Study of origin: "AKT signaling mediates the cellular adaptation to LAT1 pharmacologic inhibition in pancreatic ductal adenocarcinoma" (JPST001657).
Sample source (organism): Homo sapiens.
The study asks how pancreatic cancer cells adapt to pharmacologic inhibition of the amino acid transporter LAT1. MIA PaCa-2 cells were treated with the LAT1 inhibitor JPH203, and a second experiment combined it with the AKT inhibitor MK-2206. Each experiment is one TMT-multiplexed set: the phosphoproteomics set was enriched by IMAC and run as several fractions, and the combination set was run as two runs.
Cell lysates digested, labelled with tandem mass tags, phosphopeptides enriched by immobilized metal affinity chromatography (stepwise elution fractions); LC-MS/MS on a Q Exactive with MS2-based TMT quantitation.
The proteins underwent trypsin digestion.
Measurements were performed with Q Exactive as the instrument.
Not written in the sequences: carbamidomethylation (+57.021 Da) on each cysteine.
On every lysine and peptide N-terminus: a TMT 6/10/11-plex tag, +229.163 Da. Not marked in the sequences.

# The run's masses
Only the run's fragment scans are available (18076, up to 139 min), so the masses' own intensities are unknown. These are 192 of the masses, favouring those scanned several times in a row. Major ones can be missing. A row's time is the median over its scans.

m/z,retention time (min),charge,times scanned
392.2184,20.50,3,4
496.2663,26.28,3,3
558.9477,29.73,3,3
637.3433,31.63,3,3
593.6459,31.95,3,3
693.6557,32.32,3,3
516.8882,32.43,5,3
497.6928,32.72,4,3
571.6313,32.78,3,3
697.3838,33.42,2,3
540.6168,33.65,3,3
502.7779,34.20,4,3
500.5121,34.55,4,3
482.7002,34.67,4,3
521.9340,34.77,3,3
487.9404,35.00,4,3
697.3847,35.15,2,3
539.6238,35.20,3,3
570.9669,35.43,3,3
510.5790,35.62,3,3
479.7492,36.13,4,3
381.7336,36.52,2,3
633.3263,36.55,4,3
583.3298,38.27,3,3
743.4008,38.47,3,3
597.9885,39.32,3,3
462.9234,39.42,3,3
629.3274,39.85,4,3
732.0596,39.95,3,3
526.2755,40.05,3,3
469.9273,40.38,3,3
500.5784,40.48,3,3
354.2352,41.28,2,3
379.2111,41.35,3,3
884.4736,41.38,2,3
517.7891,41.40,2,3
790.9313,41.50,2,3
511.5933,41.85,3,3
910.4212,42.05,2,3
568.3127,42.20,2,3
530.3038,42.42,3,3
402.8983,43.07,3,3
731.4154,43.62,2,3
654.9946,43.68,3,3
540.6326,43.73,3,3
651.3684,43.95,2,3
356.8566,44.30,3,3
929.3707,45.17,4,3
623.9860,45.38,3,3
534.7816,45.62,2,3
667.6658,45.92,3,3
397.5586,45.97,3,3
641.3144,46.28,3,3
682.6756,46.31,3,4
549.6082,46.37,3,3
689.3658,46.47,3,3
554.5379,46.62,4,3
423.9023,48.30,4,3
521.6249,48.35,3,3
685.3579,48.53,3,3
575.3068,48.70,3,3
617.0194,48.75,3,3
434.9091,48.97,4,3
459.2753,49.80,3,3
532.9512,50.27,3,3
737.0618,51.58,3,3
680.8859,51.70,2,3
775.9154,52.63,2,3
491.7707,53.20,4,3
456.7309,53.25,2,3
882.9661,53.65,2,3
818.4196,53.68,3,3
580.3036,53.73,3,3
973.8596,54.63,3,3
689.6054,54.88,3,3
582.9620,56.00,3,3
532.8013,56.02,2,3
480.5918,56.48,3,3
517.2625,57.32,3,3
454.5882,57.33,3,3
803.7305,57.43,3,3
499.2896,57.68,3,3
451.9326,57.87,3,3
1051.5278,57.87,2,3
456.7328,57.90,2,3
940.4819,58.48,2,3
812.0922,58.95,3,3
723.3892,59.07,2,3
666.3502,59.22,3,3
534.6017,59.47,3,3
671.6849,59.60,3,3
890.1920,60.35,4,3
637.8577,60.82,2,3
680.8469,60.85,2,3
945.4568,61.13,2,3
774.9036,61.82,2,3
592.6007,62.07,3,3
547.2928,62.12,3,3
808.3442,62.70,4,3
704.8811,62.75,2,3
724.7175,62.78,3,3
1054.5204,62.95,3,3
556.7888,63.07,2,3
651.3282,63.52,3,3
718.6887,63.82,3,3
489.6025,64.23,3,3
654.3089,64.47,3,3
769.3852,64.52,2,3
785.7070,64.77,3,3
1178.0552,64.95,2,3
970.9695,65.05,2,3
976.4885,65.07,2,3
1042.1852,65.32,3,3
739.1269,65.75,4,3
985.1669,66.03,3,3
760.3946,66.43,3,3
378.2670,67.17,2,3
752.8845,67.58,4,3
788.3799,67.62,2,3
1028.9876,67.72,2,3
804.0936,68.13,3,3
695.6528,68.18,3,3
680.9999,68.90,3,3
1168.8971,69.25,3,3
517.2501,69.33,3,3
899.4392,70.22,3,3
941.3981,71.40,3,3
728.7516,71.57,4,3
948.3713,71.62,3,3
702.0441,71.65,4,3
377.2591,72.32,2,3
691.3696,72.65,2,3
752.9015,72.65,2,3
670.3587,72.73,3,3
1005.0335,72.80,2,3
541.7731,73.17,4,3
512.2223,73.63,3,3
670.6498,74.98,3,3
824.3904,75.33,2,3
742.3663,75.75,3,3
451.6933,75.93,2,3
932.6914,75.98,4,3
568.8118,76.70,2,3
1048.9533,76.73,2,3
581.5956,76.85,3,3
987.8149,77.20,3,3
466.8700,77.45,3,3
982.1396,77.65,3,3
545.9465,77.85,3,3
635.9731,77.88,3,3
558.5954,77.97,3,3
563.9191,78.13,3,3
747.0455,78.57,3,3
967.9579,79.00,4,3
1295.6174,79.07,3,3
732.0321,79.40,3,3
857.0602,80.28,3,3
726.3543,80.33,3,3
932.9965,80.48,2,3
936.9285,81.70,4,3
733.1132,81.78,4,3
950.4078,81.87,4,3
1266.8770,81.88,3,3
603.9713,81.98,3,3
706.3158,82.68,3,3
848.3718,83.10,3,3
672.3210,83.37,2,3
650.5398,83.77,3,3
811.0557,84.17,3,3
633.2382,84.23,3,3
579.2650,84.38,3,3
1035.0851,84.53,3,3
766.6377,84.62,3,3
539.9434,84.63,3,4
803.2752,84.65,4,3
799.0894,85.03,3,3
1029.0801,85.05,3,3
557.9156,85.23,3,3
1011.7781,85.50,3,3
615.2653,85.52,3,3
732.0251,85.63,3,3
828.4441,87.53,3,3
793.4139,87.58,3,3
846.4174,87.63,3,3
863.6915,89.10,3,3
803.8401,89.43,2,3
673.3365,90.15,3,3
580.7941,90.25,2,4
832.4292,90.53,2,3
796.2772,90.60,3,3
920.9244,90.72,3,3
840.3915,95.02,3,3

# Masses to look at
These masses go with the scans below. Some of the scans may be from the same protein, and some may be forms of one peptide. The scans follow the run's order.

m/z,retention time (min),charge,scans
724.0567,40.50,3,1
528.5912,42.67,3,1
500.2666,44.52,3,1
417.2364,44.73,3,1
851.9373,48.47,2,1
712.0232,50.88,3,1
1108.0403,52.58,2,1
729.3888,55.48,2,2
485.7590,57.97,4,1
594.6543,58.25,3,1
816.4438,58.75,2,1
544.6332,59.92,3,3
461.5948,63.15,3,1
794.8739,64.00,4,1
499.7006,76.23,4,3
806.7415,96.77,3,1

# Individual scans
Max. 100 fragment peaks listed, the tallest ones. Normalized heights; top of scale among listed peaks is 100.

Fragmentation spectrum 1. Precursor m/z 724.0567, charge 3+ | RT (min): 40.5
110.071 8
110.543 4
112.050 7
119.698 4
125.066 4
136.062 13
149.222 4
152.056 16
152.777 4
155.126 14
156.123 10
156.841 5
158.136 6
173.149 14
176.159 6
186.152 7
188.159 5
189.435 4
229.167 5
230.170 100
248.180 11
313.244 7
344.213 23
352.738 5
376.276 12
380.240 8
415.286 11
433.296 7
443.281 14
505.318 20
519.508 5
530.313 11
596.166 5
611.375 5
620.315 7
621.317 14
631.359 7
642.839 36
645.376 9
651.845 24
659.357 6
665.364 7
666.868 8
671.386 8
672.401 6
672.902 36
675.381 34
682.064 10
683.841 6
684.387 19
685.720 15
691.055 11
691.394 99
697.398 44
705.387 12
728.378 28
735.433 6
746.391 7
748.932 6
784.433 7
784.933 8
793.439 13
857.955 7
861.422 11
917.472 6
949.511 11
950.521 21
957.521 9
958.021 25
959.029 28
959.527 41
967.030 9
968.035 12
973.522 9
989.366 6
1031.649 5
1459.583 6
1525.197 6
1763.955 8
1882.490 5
Fragment ions: -
Call: no peptide assigned

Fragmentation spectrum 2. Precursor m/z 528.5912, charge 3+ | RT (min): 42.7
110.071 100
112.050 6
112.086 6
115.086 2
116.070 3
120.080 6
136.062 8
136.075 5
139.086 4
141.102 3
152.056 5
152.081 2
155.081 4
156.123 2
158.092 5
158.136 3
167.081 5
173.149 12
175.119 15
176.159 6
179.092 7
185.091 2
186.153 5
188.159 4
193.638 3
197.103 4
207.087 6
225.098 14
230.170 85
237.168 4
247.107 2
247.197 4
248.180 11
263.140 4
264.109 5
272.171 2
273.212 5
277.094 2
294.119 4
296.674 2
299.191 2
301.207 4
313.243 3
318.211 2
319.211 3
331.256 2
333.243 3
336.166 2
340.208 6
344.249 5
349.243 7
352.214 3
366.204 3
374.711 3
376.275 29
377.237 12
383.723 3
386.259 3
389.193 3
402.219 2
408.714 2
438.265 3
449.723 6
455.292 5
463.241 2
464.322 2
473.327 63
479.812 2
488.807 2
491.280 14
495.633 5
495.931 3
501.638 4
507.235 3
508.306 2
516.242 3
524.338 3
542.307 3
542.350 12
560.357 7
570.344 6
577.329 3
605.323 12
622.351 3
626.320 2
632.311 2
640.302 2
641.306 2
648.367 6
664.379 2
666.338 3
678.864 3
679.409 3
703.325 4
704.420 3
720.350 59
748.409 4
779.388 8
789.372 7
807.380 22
Fragment ions: 376.275: y1, 473.327: y2, 237.168: y2^2, 389.193: y4^2, 377.237: b1, 491.280: b2, 605.323: b3, 720.350: b4, 807.380: b5, 542.350: y3-H3PO4, 679.409: y4-H3PO4, 340.208: y4-H3PO4^2, 383.723: y5-H3PO4^2, 703.325: b4-NH3, 789.372: b5-H2O, 507.235: b7-H3PO4^2, 349.243: a1, 577.329: a3, 779.388: a5, 495.931: precursor-H3PO4^3, 197.103: int. SH-CO, 207.087: int. SH-H2O, 225.098: int. SH, 110.071: immonium H, 120.080: immonium F, 230.170: tag ion
Call: FNNDSHS(ph)PK
Certainty: 99%
Alternatives: none found

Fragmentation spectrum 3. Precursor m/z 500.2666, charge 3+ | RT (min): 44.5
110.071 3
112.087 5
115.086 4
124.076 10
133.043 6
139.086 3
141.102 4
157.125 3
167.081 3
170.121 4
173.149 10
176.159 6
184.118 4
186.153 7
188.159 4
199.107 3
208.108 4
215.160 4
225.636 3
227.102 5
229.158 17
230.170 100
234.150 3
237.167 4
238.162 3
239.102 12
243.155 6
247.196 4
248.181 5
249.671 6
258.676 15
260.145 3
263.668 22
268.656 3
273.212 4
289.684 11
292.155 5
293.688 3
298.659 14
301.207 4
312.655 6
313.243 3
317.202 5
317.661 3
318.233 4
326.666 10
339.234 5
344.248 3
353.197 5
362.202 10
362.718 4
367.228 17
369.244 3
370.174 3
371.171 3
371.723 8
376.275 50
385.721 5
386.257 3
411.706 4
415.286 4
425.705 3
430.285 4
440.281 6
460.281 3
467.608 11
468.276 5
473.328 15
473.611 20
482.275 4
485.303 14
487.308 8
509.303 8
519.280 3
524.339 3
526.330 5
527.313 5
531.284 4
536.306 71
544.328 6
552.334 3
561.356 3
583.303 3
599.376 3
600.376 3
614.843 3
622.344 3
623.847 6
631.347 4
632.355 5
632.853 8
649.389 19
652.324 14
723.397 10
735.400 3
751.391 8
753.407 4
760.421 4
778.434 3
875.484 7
Fragment ions: 376.275: y1, 536.306: y2, 268.656: y2^2, 649.389: y3, 778.434: y4, 875.484: y5, 301.207: b1, 229.158: b2^2, 312.655: b3^2, 425.705: b5^2, 519.280: y2-NH3, 260.145: y2-NH3^2, 760.421: y4-H2O, 440.281: b2-NH3, 526.330: b3-H3PO4, 263.668: b3-H3PO4^2, 273.212: a1, 467.608: precursor-H3PO4^3, 112.087: immonium R-NH3, 133.043: immonium C(cam), 230.170: tag ion
Call: ARS(ph)PEICK
Certainty: 99%
Alternatives: none found

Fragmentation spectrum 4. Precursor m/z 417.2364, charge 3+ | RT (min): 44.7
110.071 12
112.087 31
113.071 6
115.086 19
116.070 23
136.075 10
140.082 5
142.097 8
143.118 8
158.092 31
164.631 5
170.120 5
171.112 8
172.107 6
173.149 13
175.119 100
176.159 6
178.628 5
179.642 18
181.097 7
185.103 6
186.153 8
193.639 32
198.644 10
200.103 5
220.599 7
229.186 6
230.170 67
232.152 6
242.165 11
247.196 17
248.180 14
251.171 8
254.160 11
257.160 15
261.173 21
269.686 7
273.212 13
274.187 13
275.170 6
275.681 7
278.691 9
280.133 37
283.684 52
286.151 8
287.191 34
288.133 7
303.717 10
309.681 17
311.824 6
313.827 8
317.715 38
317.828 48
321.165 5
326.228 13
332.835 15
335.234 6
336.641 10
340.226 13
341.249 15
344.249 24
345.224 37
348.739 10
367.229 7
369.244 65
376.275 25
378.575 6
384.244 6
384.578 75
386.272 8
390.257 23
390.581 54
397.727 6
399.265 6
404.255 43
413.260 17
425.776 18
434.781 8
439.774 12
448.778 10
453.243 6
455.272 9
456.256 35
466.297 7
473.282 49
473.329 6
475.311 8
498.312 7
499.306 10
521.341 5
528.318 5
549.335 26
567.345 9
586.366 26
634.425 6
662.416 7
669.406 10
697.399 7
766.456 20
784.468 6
Fragment ions: 175.119: y1, 274.187: y2, 345.224: y3, 473.282: y4, 586.366: y5, 386.272: b1, 193.639: b1^2, 242.165: b2^2, 453.243: b5^2, 158.092: y1-NH3, 257.160: y2-NH3, 455.272: y4-H2O, 456.256: y4-NH3, 669.406: y6-H3PO4, 766.456: y7-H3PO4, 466.297: b2-NH3, 283.684: b3-H3PO4^2, 340.226: b4-H3PO4^2, 404.255: b5-H3PO4^2, 439.774: b6-H3PO4^2, 384.578: precursor-H3PO4^3, 112.087: immonium R-NH3, 230.170: tag ion
Call: RPT(ph)LQAVR
Certainty: 99%
Alternatives: none found

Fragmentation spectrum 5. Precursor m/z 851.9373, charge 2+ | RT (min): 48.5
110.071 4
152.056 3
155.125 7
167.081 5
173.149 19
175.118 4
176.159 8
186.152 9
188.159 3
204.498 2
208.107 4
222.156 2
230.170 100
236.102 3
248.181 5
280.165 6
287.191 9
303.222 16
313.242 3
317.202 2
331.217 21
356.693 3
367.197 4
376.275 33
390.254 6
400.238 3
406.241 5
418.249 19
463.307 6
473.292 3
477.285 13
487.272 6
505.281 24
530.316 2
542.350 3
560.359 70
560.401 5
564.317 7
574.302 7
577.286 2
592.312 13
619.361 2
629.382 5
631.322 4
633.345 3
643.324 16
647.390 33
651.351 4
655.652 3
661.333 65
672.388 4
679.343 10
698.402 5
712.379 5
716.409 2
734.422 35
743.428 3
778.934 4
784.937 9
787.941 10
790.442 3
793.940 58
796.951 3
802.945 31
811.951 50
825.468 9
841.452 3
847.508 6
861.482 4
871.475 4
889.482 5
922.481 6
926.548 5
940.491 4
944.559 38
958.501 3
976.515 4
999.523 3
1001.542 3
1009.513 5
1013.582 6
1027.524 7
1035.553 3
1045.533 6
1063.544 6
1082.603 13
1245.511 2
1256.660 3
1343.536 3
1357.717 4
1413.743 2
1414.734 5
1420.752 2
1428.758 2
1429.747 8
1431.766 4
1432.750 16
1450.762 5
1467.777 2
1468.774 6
Fragment ions: 376.275: y1, 463.307: y2, 560.359: y3, 647.390: y4, 734.422: y5, 847.508: y6, 944.559: y7, 331.217: b1, 418.249: b2, 505.281: b3, 592.312: b4, 542.350: y3-H2O, 629.382: y4-H2O, 716.409: y5-H2O, 926.548: y7-H2O, 1013.582: y8-H3PO4, 400.238: b2-H2O, 487.272: b3-H2O, 574.302: b4-H2O, 661.333: b5-H3PO4, 871.475: b7-H3PO4, 958.501: b8-H3PO4, 1045.533: b9-H3PO4, 303.222: a1, 390.254: a2, 477.285: a3, 564.317: a4, 802.945: precursor-H3PO4^2, 230.170: tag ion
Call: TSSSS(ph)PLSSPSK
Certainty: 99%
Alternatives: none found

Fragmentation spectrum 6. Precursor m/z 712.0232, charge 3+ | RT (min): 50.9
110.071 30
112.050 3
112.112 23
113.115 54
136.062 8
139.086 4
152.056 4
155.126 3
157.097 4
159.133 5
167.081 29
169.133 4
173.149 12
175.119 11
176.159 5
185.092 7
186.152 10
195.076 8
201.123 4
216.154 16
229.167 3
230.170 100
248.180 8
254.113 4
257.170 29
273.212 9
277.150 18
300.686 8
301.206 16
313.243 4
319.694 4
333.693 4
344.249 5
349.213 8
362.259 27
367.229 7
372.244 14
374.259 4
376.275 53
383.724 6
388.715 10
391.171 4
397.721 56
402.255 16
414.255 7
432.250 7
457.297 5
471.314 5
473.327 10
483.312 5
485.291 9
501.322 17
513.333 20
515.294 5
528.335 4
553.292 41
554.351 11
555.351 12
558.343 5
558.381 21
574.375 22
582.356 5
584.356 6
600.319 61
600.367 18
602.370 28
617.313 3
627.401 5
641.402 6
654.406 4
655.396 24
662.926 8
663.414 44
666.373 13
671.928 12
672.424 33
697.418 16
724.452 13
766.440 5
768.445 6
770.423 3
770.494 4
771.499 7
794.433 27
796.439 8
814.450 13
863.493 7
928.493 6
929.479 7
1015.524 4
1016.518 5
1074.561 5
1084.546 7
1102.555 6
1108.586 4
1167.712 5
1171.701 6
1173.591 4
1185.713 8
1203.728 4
Fragment ions: 376.275: y1, 513.333: y2, 257.170: y2^2, 600.367: y3, 300.686: y3^2, 697.418: y4, 349.213: y4^2, 414.255: b2, 485.291: b3, 600.319: b4, 814.450: b6, 928.493: b7, 1015.524: b8, 1102.555: b9, 1173.591: b10, 582.356: y3-H2O, 766.440: y5-H3PO4, 383.724: y5-H3PO4^2, 863.493: y6-H3PO4, 432.250: y6-H3PO4^2, 1108.586: y9-H3PO4, 796.439: b6-H2O, 1084.546: b9-H2O, 457.297: a3, 1074.561: a9, 110.071: immonium H, 230.170: tag ion, 1016.518: b8 13C
Call: PSADLTNSSAPS(ph)PSHK
Certainty: 99%
Alternatives: none found

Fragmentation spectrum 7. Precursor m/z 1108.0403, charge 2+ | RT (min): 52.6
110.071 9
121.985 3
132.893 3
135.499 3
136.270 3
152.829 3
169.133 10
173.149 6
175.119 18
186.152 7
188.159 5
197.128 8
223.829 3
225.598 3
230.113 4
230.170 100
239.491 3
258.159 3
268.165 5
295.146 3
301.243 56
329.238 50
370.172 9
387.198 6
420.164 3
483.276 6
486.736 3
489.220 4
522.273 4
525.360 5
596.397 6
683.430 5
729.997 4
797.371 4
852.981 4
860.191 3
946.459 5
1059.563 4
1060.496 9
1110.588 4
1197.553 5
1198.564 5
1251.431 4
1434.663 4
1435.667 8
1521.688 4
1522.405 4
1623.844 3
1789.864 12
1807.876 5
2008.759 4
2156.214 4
Fragment ions: 175.119: y1, 387.198: y3, 946.459: y10, 1060.496: y11, 1197.553: y12, 329.238: b1, 525.360: b3, 596.397: b4, 683.430: b5, 370.172: y3-NH3, 1434.663: y15-H3PO4, 301.243: a1, 169.133: int. PV-CO, 197.128: int. PV, 268.165: int. PVA, 110.071: immonium H, 230.170: tag ion, 1198.564: y12 13C
Call: VPVASPS(ph)AHNISSSGGAPDR
Certainty: 80%
Alternatives: VPVAS(ph)PSAHNISSSGGAPDR (10%)
Same sequence; the site is what is uncertain.

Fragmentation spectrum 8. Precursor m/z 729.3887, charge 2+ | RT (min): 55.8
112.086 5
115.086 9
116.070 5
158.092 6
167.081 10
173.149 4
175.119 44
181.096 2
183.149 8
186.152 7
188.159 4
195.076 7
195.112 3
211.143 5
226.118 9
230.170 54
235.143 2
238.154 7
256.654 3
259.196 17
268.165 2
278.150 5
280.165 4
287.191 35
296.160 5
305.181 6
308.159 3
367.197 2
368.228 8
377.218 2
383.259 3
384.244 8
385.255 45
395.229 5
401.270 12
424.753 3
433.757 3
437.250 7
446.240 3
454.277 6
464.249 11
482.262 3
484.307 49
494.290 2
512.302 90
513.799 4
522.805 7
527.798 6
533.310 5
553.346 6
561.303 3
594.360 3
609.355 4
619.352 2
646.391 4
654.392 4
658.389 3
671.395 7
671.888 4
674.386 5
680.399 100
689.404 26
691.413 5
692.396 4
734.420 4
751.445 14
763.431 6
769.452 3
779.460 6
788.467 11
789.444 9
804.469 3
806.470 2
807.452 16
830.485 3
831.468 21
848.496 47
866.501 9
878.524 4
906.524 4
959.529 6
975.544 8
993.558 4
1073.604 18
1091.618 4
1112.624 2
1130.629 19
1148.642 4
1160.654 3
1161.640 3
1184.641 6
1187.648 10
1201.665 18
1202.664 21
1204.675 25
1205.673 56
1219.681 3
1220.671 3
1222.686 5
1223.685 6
Fragment ions: 175.119: y1, 385.255: y3, 287.191: b1, 384.244: b2, 512.302: b3, 609.355: b4, 807.452: b6, 906.524: b7, 158.092: y1-NH3, 368.228: y3-NH3, 454.277: y4-H3PO4, 553.346: y5-H3PO4, 654.392: y6-H3PO4, 751.445: y7-H3PO4, 848.496: y8-H3PO4, 424.753: y8-H3PO4^2, 1073.604: y10-H3PO4, 494.290: b3-H2O, 789.444: b6-H2O, 975.544: b8-H3PO4, 259.196: a1, 484.307: a3, 779.460: a6, 878.524: a7, 680.399: precursor-H3PO4^2, 183.149: int. PI-CO, 195.112: int. PP, 211.143: int. PI, 226.118: int. PQ, 278.150: int. PPT-H2O, 296.160: int. PPT, 395.229: int. PPTV, 112.086: immonium R-NH3, 230.170: tag ion
Call: GPQPPTVS(ph)PIR
Certainty: 99%
Alternatives: none found

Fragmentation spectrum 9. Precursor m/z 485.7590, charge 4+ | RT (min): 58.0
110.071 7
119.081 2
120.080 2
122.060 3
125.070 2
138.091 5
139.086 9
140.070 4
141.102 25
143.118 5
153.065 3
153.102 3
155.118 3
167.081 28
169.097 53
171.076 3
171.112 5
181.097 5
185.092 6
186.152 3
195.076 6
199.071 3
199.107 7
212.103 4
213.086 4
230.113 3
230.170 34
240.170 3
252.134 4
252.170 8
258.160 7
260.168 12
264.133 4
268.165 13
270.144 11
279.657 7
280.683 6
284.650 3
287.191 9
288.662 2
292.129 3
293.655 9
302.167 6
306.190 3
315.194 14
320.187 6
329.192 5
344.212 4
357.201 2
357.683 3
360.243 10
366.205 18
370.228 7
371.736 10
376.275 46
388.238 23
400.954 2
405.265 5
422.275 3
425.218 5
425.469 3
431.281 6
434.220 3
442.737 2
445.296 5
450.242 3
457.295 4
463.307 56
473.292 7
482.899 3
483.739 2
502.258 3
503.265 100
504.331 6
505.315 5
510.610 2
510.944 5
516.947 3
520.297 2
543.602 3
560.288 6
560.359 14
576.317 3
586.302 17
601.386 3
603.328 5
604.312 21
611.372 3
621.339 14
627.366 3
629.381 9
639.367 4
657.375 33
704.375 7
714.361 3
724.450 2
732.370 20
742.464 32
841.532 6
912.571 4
Fragment ions: 376.275: y1, 463.307: y2, 560.359: y3, 280.683: y3^2, 287.191: b1, 388.238: b2, 503.265: b3, 604.312: b4, 732.370: b5, 445.296: y2-H2O, 629.381: y4-H3PO4, 315.194: y4-H3PO4^2, 742.464: y5-H3PO4, 371.736: y5-H3PO4^2, 841.532: y6-H3PO4, 912.571: y7-H3PO4, 505.315: y8-H3PO4^2, 370.228: b2-H2O, 586.302: b4-H2O, 714.361: b5-H2O, 360.243: a2, 576.317: a4, 704.375: a5, 141.102: int. PA-CO, 143.118: int. AV-CO, 167.081: int. PS-H2O, 169.097: int. PA, 171.112: int. AV, 181.097: int. TP-H2O, 185.092: int. PS, 199.107: int. TP, 212.103: int. TQ-H2O, 230.113: int. TQ, 252.134: int. TPA-H2O, 268.165: int. PAV, 270.144: int. TPA, 230.170: tag ion
Call: GTDTQTPAVLS(ph)PSK
Certainty: 99%
Alternatives: none found

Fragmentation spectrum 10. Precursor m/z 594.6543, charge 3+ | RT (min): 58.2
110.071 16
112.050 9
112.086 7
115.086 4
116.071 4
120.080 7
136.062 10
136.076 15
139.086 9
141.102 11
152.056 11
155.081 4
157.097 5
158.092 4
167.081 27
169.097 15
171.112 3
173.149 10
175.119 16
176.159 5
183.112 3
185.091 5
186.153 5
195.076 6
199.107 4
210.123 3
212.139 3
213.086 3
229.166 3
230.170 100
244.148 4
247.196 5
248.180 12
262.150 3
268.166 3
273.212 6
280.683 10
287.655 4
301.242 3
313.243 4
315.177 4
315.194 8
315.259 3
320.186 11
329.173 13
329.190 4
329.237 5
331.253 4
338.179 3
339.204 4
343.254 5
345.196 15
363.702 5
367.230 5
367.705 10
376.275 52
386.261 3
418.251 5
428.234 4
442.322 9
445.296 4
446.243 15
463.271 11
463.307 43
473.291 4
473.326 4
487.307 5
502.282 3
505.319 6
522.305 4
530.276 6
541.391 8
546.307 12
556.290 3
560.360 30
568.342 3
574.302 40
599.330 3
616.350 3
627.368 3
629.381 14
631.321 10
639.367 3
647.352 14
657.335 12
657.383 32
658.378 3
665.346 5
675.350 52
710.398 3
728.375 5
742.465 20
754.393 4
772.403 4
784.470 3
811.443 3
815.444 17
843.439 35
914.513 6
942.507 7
Relative to scan 9, this peptide measures about 158.07 Da lighter. Shared peaks include that scan's y1, y2, y3 and y3^2. Moved by the same mass: that scan's b3 to 345.196 (b1 here), b4 to 446.243 (b2 here), b5 to 574.302 (b3 here).
Fragment ions: 376.275: y1, 463.307: y2, 560.360: y3, 280.683: y3^2, 345.196: b1, 446.243: b2, 574.302: b3, 675.350: b4, 772.403: b5, 843.439: b6, 942.507: b7, 445.296: y2-H2O, 629.381: y4-H3PO4, 315.194: y4-H3PO4^2, 742.465: y5-H3PO4, 505.319: y8-H3PO4^2, 428.234: b2-H2O, 556.290: b3-H2O, 657.335: b4-H2O, 754.393: b5-H2O, 418.251: a2, 546.307: a3, 647.352: a4, 815.444: a6, 914.513: a7, 268.166: int. PAV, 230.170: tag ion
Call: DTQTPAVLS(ph)PSK
Certainty: 99%
Alternatives: none found

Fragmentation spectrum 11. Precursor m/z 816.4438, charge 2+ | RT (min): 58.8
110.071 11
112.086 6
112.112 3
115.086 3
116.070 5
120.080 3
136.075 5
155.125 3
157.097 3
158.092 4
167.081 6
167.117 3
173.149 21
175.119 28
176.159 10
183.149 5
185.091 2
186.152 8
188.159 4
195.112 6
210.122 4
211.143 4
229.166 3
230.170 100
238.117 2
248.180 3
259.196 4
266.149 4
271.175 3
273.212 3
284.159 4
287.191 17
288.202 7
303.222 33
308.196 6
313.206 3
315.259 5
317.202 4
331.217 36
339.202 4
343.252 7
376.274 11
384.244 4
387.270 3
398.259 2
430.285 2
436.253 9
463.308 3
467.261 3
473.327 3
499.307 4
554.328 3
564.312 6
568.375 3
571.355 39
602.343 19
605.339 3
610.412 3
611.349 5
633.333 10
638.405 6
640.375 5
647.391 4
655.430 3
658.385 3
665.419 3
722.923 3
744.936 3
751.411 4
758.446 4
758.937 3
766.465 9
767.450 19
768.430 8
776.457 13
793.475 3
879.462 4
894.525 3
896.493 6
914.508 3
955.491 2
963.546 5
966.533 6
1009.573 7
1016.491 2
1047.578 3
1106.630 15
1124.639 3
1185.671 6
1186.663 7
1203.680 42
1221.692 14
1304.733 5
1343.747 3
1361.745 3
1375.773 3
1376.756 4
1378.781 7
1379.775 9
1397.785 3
Fragment ions: 175.119: y1, 288.202: y2, 387.270: y3, 571.355: y5, 331.217: b1, 638.405: b4, 766.465: b5, 894.525: b6, 158.092: y1-NH3, 271.175: y2-NH3, 554.328: y5-NH3, 640.375: y6-H3PO4, 768.430: y7-H3PO4, 896.493: y8-H3PO4, 1009.573: y9-H3PO4, 1106.630: y10-H3PO4, 1203.680: y11-H3PO4, 602.343: y11-H3PO4^2, 963.546: b7-H3PO4, 303.222: a1, 610.412: a4, 767.450: precursor-H3PO4^2, 266.149: int. PSV-H2O, 284.159: int. PSV, 308.196: int. PPL, 339.202: int. PLQ, 436.253: int. PPLQ, 467.261: int. PLQQ, 564.312: int. PPLQQ, 112.086: immonium R-NH3, 230.170: tag ion
Call: TPPLQQS(ph)PSVIR
Certainty: 99%
Alternatives: none found

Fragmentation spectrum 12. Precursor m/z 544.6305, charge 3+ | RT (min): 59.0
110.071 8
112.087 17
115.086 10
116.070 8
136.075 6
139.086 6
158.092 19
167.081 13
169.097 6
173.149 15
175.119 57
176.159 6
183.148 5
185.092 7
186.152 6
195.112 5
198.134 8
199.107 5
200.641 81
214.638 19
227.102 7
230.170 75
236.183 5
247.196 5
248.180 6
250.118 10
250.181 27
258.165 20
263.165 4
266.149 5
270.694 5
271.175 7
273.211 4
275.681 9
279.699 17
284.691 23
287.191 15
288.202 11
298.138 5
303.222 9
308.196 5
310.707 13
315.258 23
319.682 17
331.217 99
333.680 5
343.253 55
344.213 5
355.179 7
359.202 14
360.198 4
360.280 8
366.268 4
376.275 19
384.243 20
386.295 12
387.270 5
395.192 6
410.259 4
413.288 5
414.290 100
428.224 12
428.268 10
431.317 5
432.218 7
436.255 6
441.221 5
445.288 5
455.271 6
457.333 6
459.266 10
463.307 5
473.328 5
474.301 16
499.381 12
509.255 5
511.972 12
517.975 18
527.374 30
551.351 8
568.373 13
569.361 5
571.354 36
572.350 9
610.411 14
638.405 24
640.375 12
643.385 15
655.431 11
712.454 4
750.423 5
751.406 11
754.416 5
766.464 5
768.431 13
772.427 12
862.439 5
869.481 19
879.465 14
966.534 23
Same neutral mass as scan 11, in a different charge state and at about the same time. The peaks in common include scan 11's b1, b4, b5, y1, y2, y3 and y5.
Fragment ions: 175.119: y1, 288.202: y2, 387.270: y3, 474.301: y4, 571.354: y5, 331.217: b1, 428.268: b2, 638.405: b4, 766.464: b5, 158.092: y1-NH3, 271.175: y2-NH3, 640.375: y6-H3PO4, 768.431: y7-H3PO4, 410.259: b2-H2O, 303.222: a1, 610.411: a4, 511.972: precursor-H3PO4^3, 308.196: int. PPL, 436.255: int. PPLQ, 112.087: immonium R-NH3, 230.170: tag ion
Call: TPPLQQS(ph)PSVIR
Certainty: 99%
Alternatives: none found

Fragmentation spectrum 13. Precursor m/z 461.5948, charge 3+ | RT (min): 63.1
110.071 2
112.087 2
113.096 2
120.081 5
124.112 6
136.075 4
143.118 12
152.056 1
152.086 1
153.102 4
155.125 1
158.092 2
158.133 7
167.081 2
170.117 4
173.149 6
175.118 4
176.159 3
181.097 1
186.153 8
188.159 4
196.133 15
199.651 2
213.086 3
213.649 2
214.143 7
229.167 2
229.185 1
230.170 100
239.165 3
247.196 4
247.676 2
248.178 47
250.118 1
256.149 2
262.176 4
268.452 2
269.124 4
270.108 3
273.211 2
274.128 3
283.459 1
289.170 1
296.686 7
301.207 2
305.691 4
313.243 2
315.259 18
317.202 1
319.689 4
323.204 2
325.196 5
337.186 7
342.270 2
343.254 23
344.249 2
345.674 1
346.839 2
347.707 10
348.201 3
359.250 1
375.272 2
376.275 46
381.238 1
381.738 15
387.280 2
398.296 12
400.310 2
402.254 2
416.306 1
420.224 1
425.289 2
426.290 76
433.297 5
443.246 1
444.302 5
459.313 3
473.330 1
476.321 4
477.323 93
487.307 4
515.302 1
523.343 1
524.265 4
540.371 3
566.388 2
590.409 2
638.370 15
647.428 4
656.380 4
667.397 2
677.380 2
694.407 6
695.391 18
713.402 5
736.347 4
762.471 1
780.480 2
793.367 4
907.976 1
Fragment ions: 376.275: y1, 477.323: y2, 239.165: y2^2, 590.409: y3, 647.428: y4, 343.254: b1, 524.265: b2, 736.347: b4, 793.367: b5, 359.250: y1-NH3, 459.313: y2-H2O, 426.290: b2-H3PO4, 523.343: b3-H3PO4, 638.370: b4-H3PO4, 695.391: b5-H3PO4, 315.259: a1, 213.086: int. PD, 270.108: int. PDG, 230.170: tag ion
Call: IT(ph)PDGITK
Certainty: 99%
Alternatives: none found

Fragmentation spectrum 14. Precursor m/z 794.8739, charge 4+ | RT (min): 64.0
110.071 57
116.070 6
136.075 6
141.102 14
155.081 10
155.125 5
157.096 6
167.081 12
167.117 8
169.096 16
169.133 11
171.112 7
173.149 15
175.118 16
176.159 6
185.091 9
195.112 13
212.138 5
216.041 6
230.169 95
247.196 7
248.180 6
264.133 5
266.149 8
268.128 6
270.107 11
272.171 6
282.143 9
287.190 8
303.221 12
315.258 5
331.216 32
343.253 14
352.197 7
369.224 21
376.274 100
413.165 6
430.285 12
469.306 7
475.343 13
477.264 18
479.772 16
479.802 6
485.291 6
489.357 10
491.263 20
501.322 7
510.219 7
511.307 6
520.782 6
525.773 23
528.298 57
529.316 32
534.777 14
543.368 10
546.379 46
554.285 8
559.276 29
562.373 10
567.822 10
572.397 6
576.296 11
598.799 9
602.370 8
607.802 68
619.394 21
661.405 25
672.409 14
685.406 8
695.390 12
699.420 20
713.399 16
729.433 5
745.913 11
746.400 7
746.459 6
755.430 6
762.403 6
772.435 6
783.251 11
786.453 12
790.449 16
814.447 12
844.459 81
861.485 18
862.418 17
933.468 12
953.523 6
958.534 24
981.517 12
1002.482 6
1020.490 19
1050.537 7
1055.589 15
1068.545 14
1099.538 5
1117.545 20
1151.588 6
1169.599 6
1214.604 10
Fragment ions: -
Call: none found

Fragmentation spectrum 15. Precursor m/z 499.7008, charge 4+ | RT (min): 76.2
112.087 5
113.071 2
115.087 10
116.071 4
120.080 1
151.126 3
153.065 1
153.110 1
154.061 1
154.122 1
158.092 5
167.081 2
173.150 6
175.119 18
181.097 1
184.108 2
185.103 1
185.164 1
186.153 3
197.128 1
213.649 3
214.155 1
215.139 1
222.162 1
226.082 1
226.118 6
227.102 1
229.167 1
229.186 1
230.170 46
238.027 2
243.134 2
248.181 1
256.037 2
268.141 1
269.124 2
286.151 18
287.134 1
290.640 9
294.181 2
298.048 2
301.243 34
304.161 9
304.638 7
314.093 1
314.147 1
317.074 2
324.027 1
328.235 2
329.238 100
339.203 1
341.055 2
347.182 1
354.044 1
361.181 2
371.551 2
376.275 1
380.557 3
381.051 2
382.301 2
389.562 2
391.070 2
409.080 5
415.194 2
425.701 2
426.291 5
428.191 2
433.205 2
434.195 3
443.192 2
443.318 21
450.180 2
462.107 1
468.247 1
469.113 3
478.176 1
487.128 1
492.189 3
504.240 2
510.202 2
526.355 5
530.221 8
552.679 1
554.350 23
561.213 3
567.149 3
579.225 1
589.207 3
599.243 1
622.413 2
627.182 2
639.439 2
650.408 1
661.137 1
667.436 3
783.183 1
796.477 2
Fragment ions: -
Call: no confident match

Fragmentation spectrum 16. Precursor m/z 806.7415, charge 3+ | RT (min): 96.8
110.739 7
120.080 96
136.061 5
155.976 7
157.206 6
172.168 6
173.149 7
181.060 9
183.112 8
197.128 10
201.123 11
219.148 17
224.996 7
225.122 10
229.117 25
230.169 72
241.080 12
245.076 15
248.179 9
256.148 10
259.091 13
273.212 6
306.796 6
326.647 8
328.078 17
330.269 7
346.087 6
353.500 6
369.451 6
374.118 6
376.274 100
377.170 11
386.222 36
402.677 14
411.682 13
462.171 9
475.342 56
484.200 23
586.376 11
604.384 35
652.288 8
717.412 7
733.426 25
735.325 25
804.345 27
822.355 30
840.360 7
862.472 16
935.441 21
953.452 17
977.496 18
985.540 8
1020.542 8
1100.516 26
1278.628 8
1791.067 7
Fragment ions: 376.274: y1, 475.342: y2, 604.384: y3, 733.426: y4, 862.472: y5, 977.496: y6, 484.200: b2, 652.288: b4, 840.360: b6, 953.452: b7, 1100.516: b8, 586.376: y3-H2O, 386.222: b2-H3PO4, 735.325: b5-H2O, 822.355: b6-H2O, 935.441: b7-H2O, 183.112: int. SL-H2O, 201.123: int. SL, 229.117: int. VE, 241.080: int. EE-H2O, 245.076: int. DE, 259.091: int. EE, 374.118: int. DEE, 120.080: immonium F, 230.169: tag ion
Call: SS(ph)PATSLFVELDEEEVK
Certainty: 90%
Alternatives: S(ph)SPATSLFVELDEEEVK (5%)
Same sequence; the site is what is uncertain.

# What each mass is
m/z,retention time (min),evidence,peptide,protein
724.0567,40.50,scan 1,unassigned,-
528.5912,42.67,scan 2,FNNDSHS(ph)PK,ARHGAP12
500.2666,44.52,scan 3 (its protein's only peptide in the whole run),ARS(ph)PEICK,CSPP1 (rests on one peptide)
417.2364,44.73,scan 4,RPT(ph)LQAVR,ARHGAP12
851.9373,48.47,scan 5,TSSSS(ph)PLSSPSK,TEX2
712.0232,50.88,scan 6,PSADLTNSSAPS(ph)PSHK,MARK2
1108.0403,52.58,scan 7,VPVASPS(ph)AHNISSSGGAPDR (site uncertain),MARK2
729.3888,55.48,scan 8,GPQPPTVS(ph)PIR,NOP2
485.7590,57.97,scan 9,GTDTQTPAVLS(ph)PSK,NOP2
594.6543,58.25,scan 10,DTQTPAVLS(ph)PSK,NOP2
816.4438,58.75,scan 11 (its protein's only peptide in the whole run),TPPLQQS(ph)PSVIR,DENND5A (rests on one peptide)
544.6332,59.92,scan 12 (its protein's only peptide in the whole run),TPPLQQS(ph)PSVIR,DENND5A (rests on one peptide)
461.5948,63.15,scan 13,IT(ph)PDGITK,USP10
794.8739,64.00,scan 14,unassigned,-
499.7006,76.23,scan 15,unassigned,-
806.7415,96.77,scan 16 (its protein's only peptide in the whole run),SS(ph)PATSLFVELDEEEVK (site uncertain),BCL2L13 (rests on one peptide)

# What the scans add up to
- Scans 2 and 4: 2 peptides of Rho GTPase-activating protein 12 (ARHGAP12, Q8IWW6). These scans cover residues 159-167 and 637-644 of its 846 residues.
- Scans 6 and 7: 2 peptides of Serine/threonine-protein kinase MARK2 (MARK2, Q7KZI7). These scans cover residues 379-394 and 565-584 of its 788 residues.
- Scans 8, 9 and 10: 3 peptides of 28S rRNA (cytosine(4447)-C(5))-methyltransferase (NOP2, P46087). These scans cover residues 722-735 and 779-789 of its 812 residues.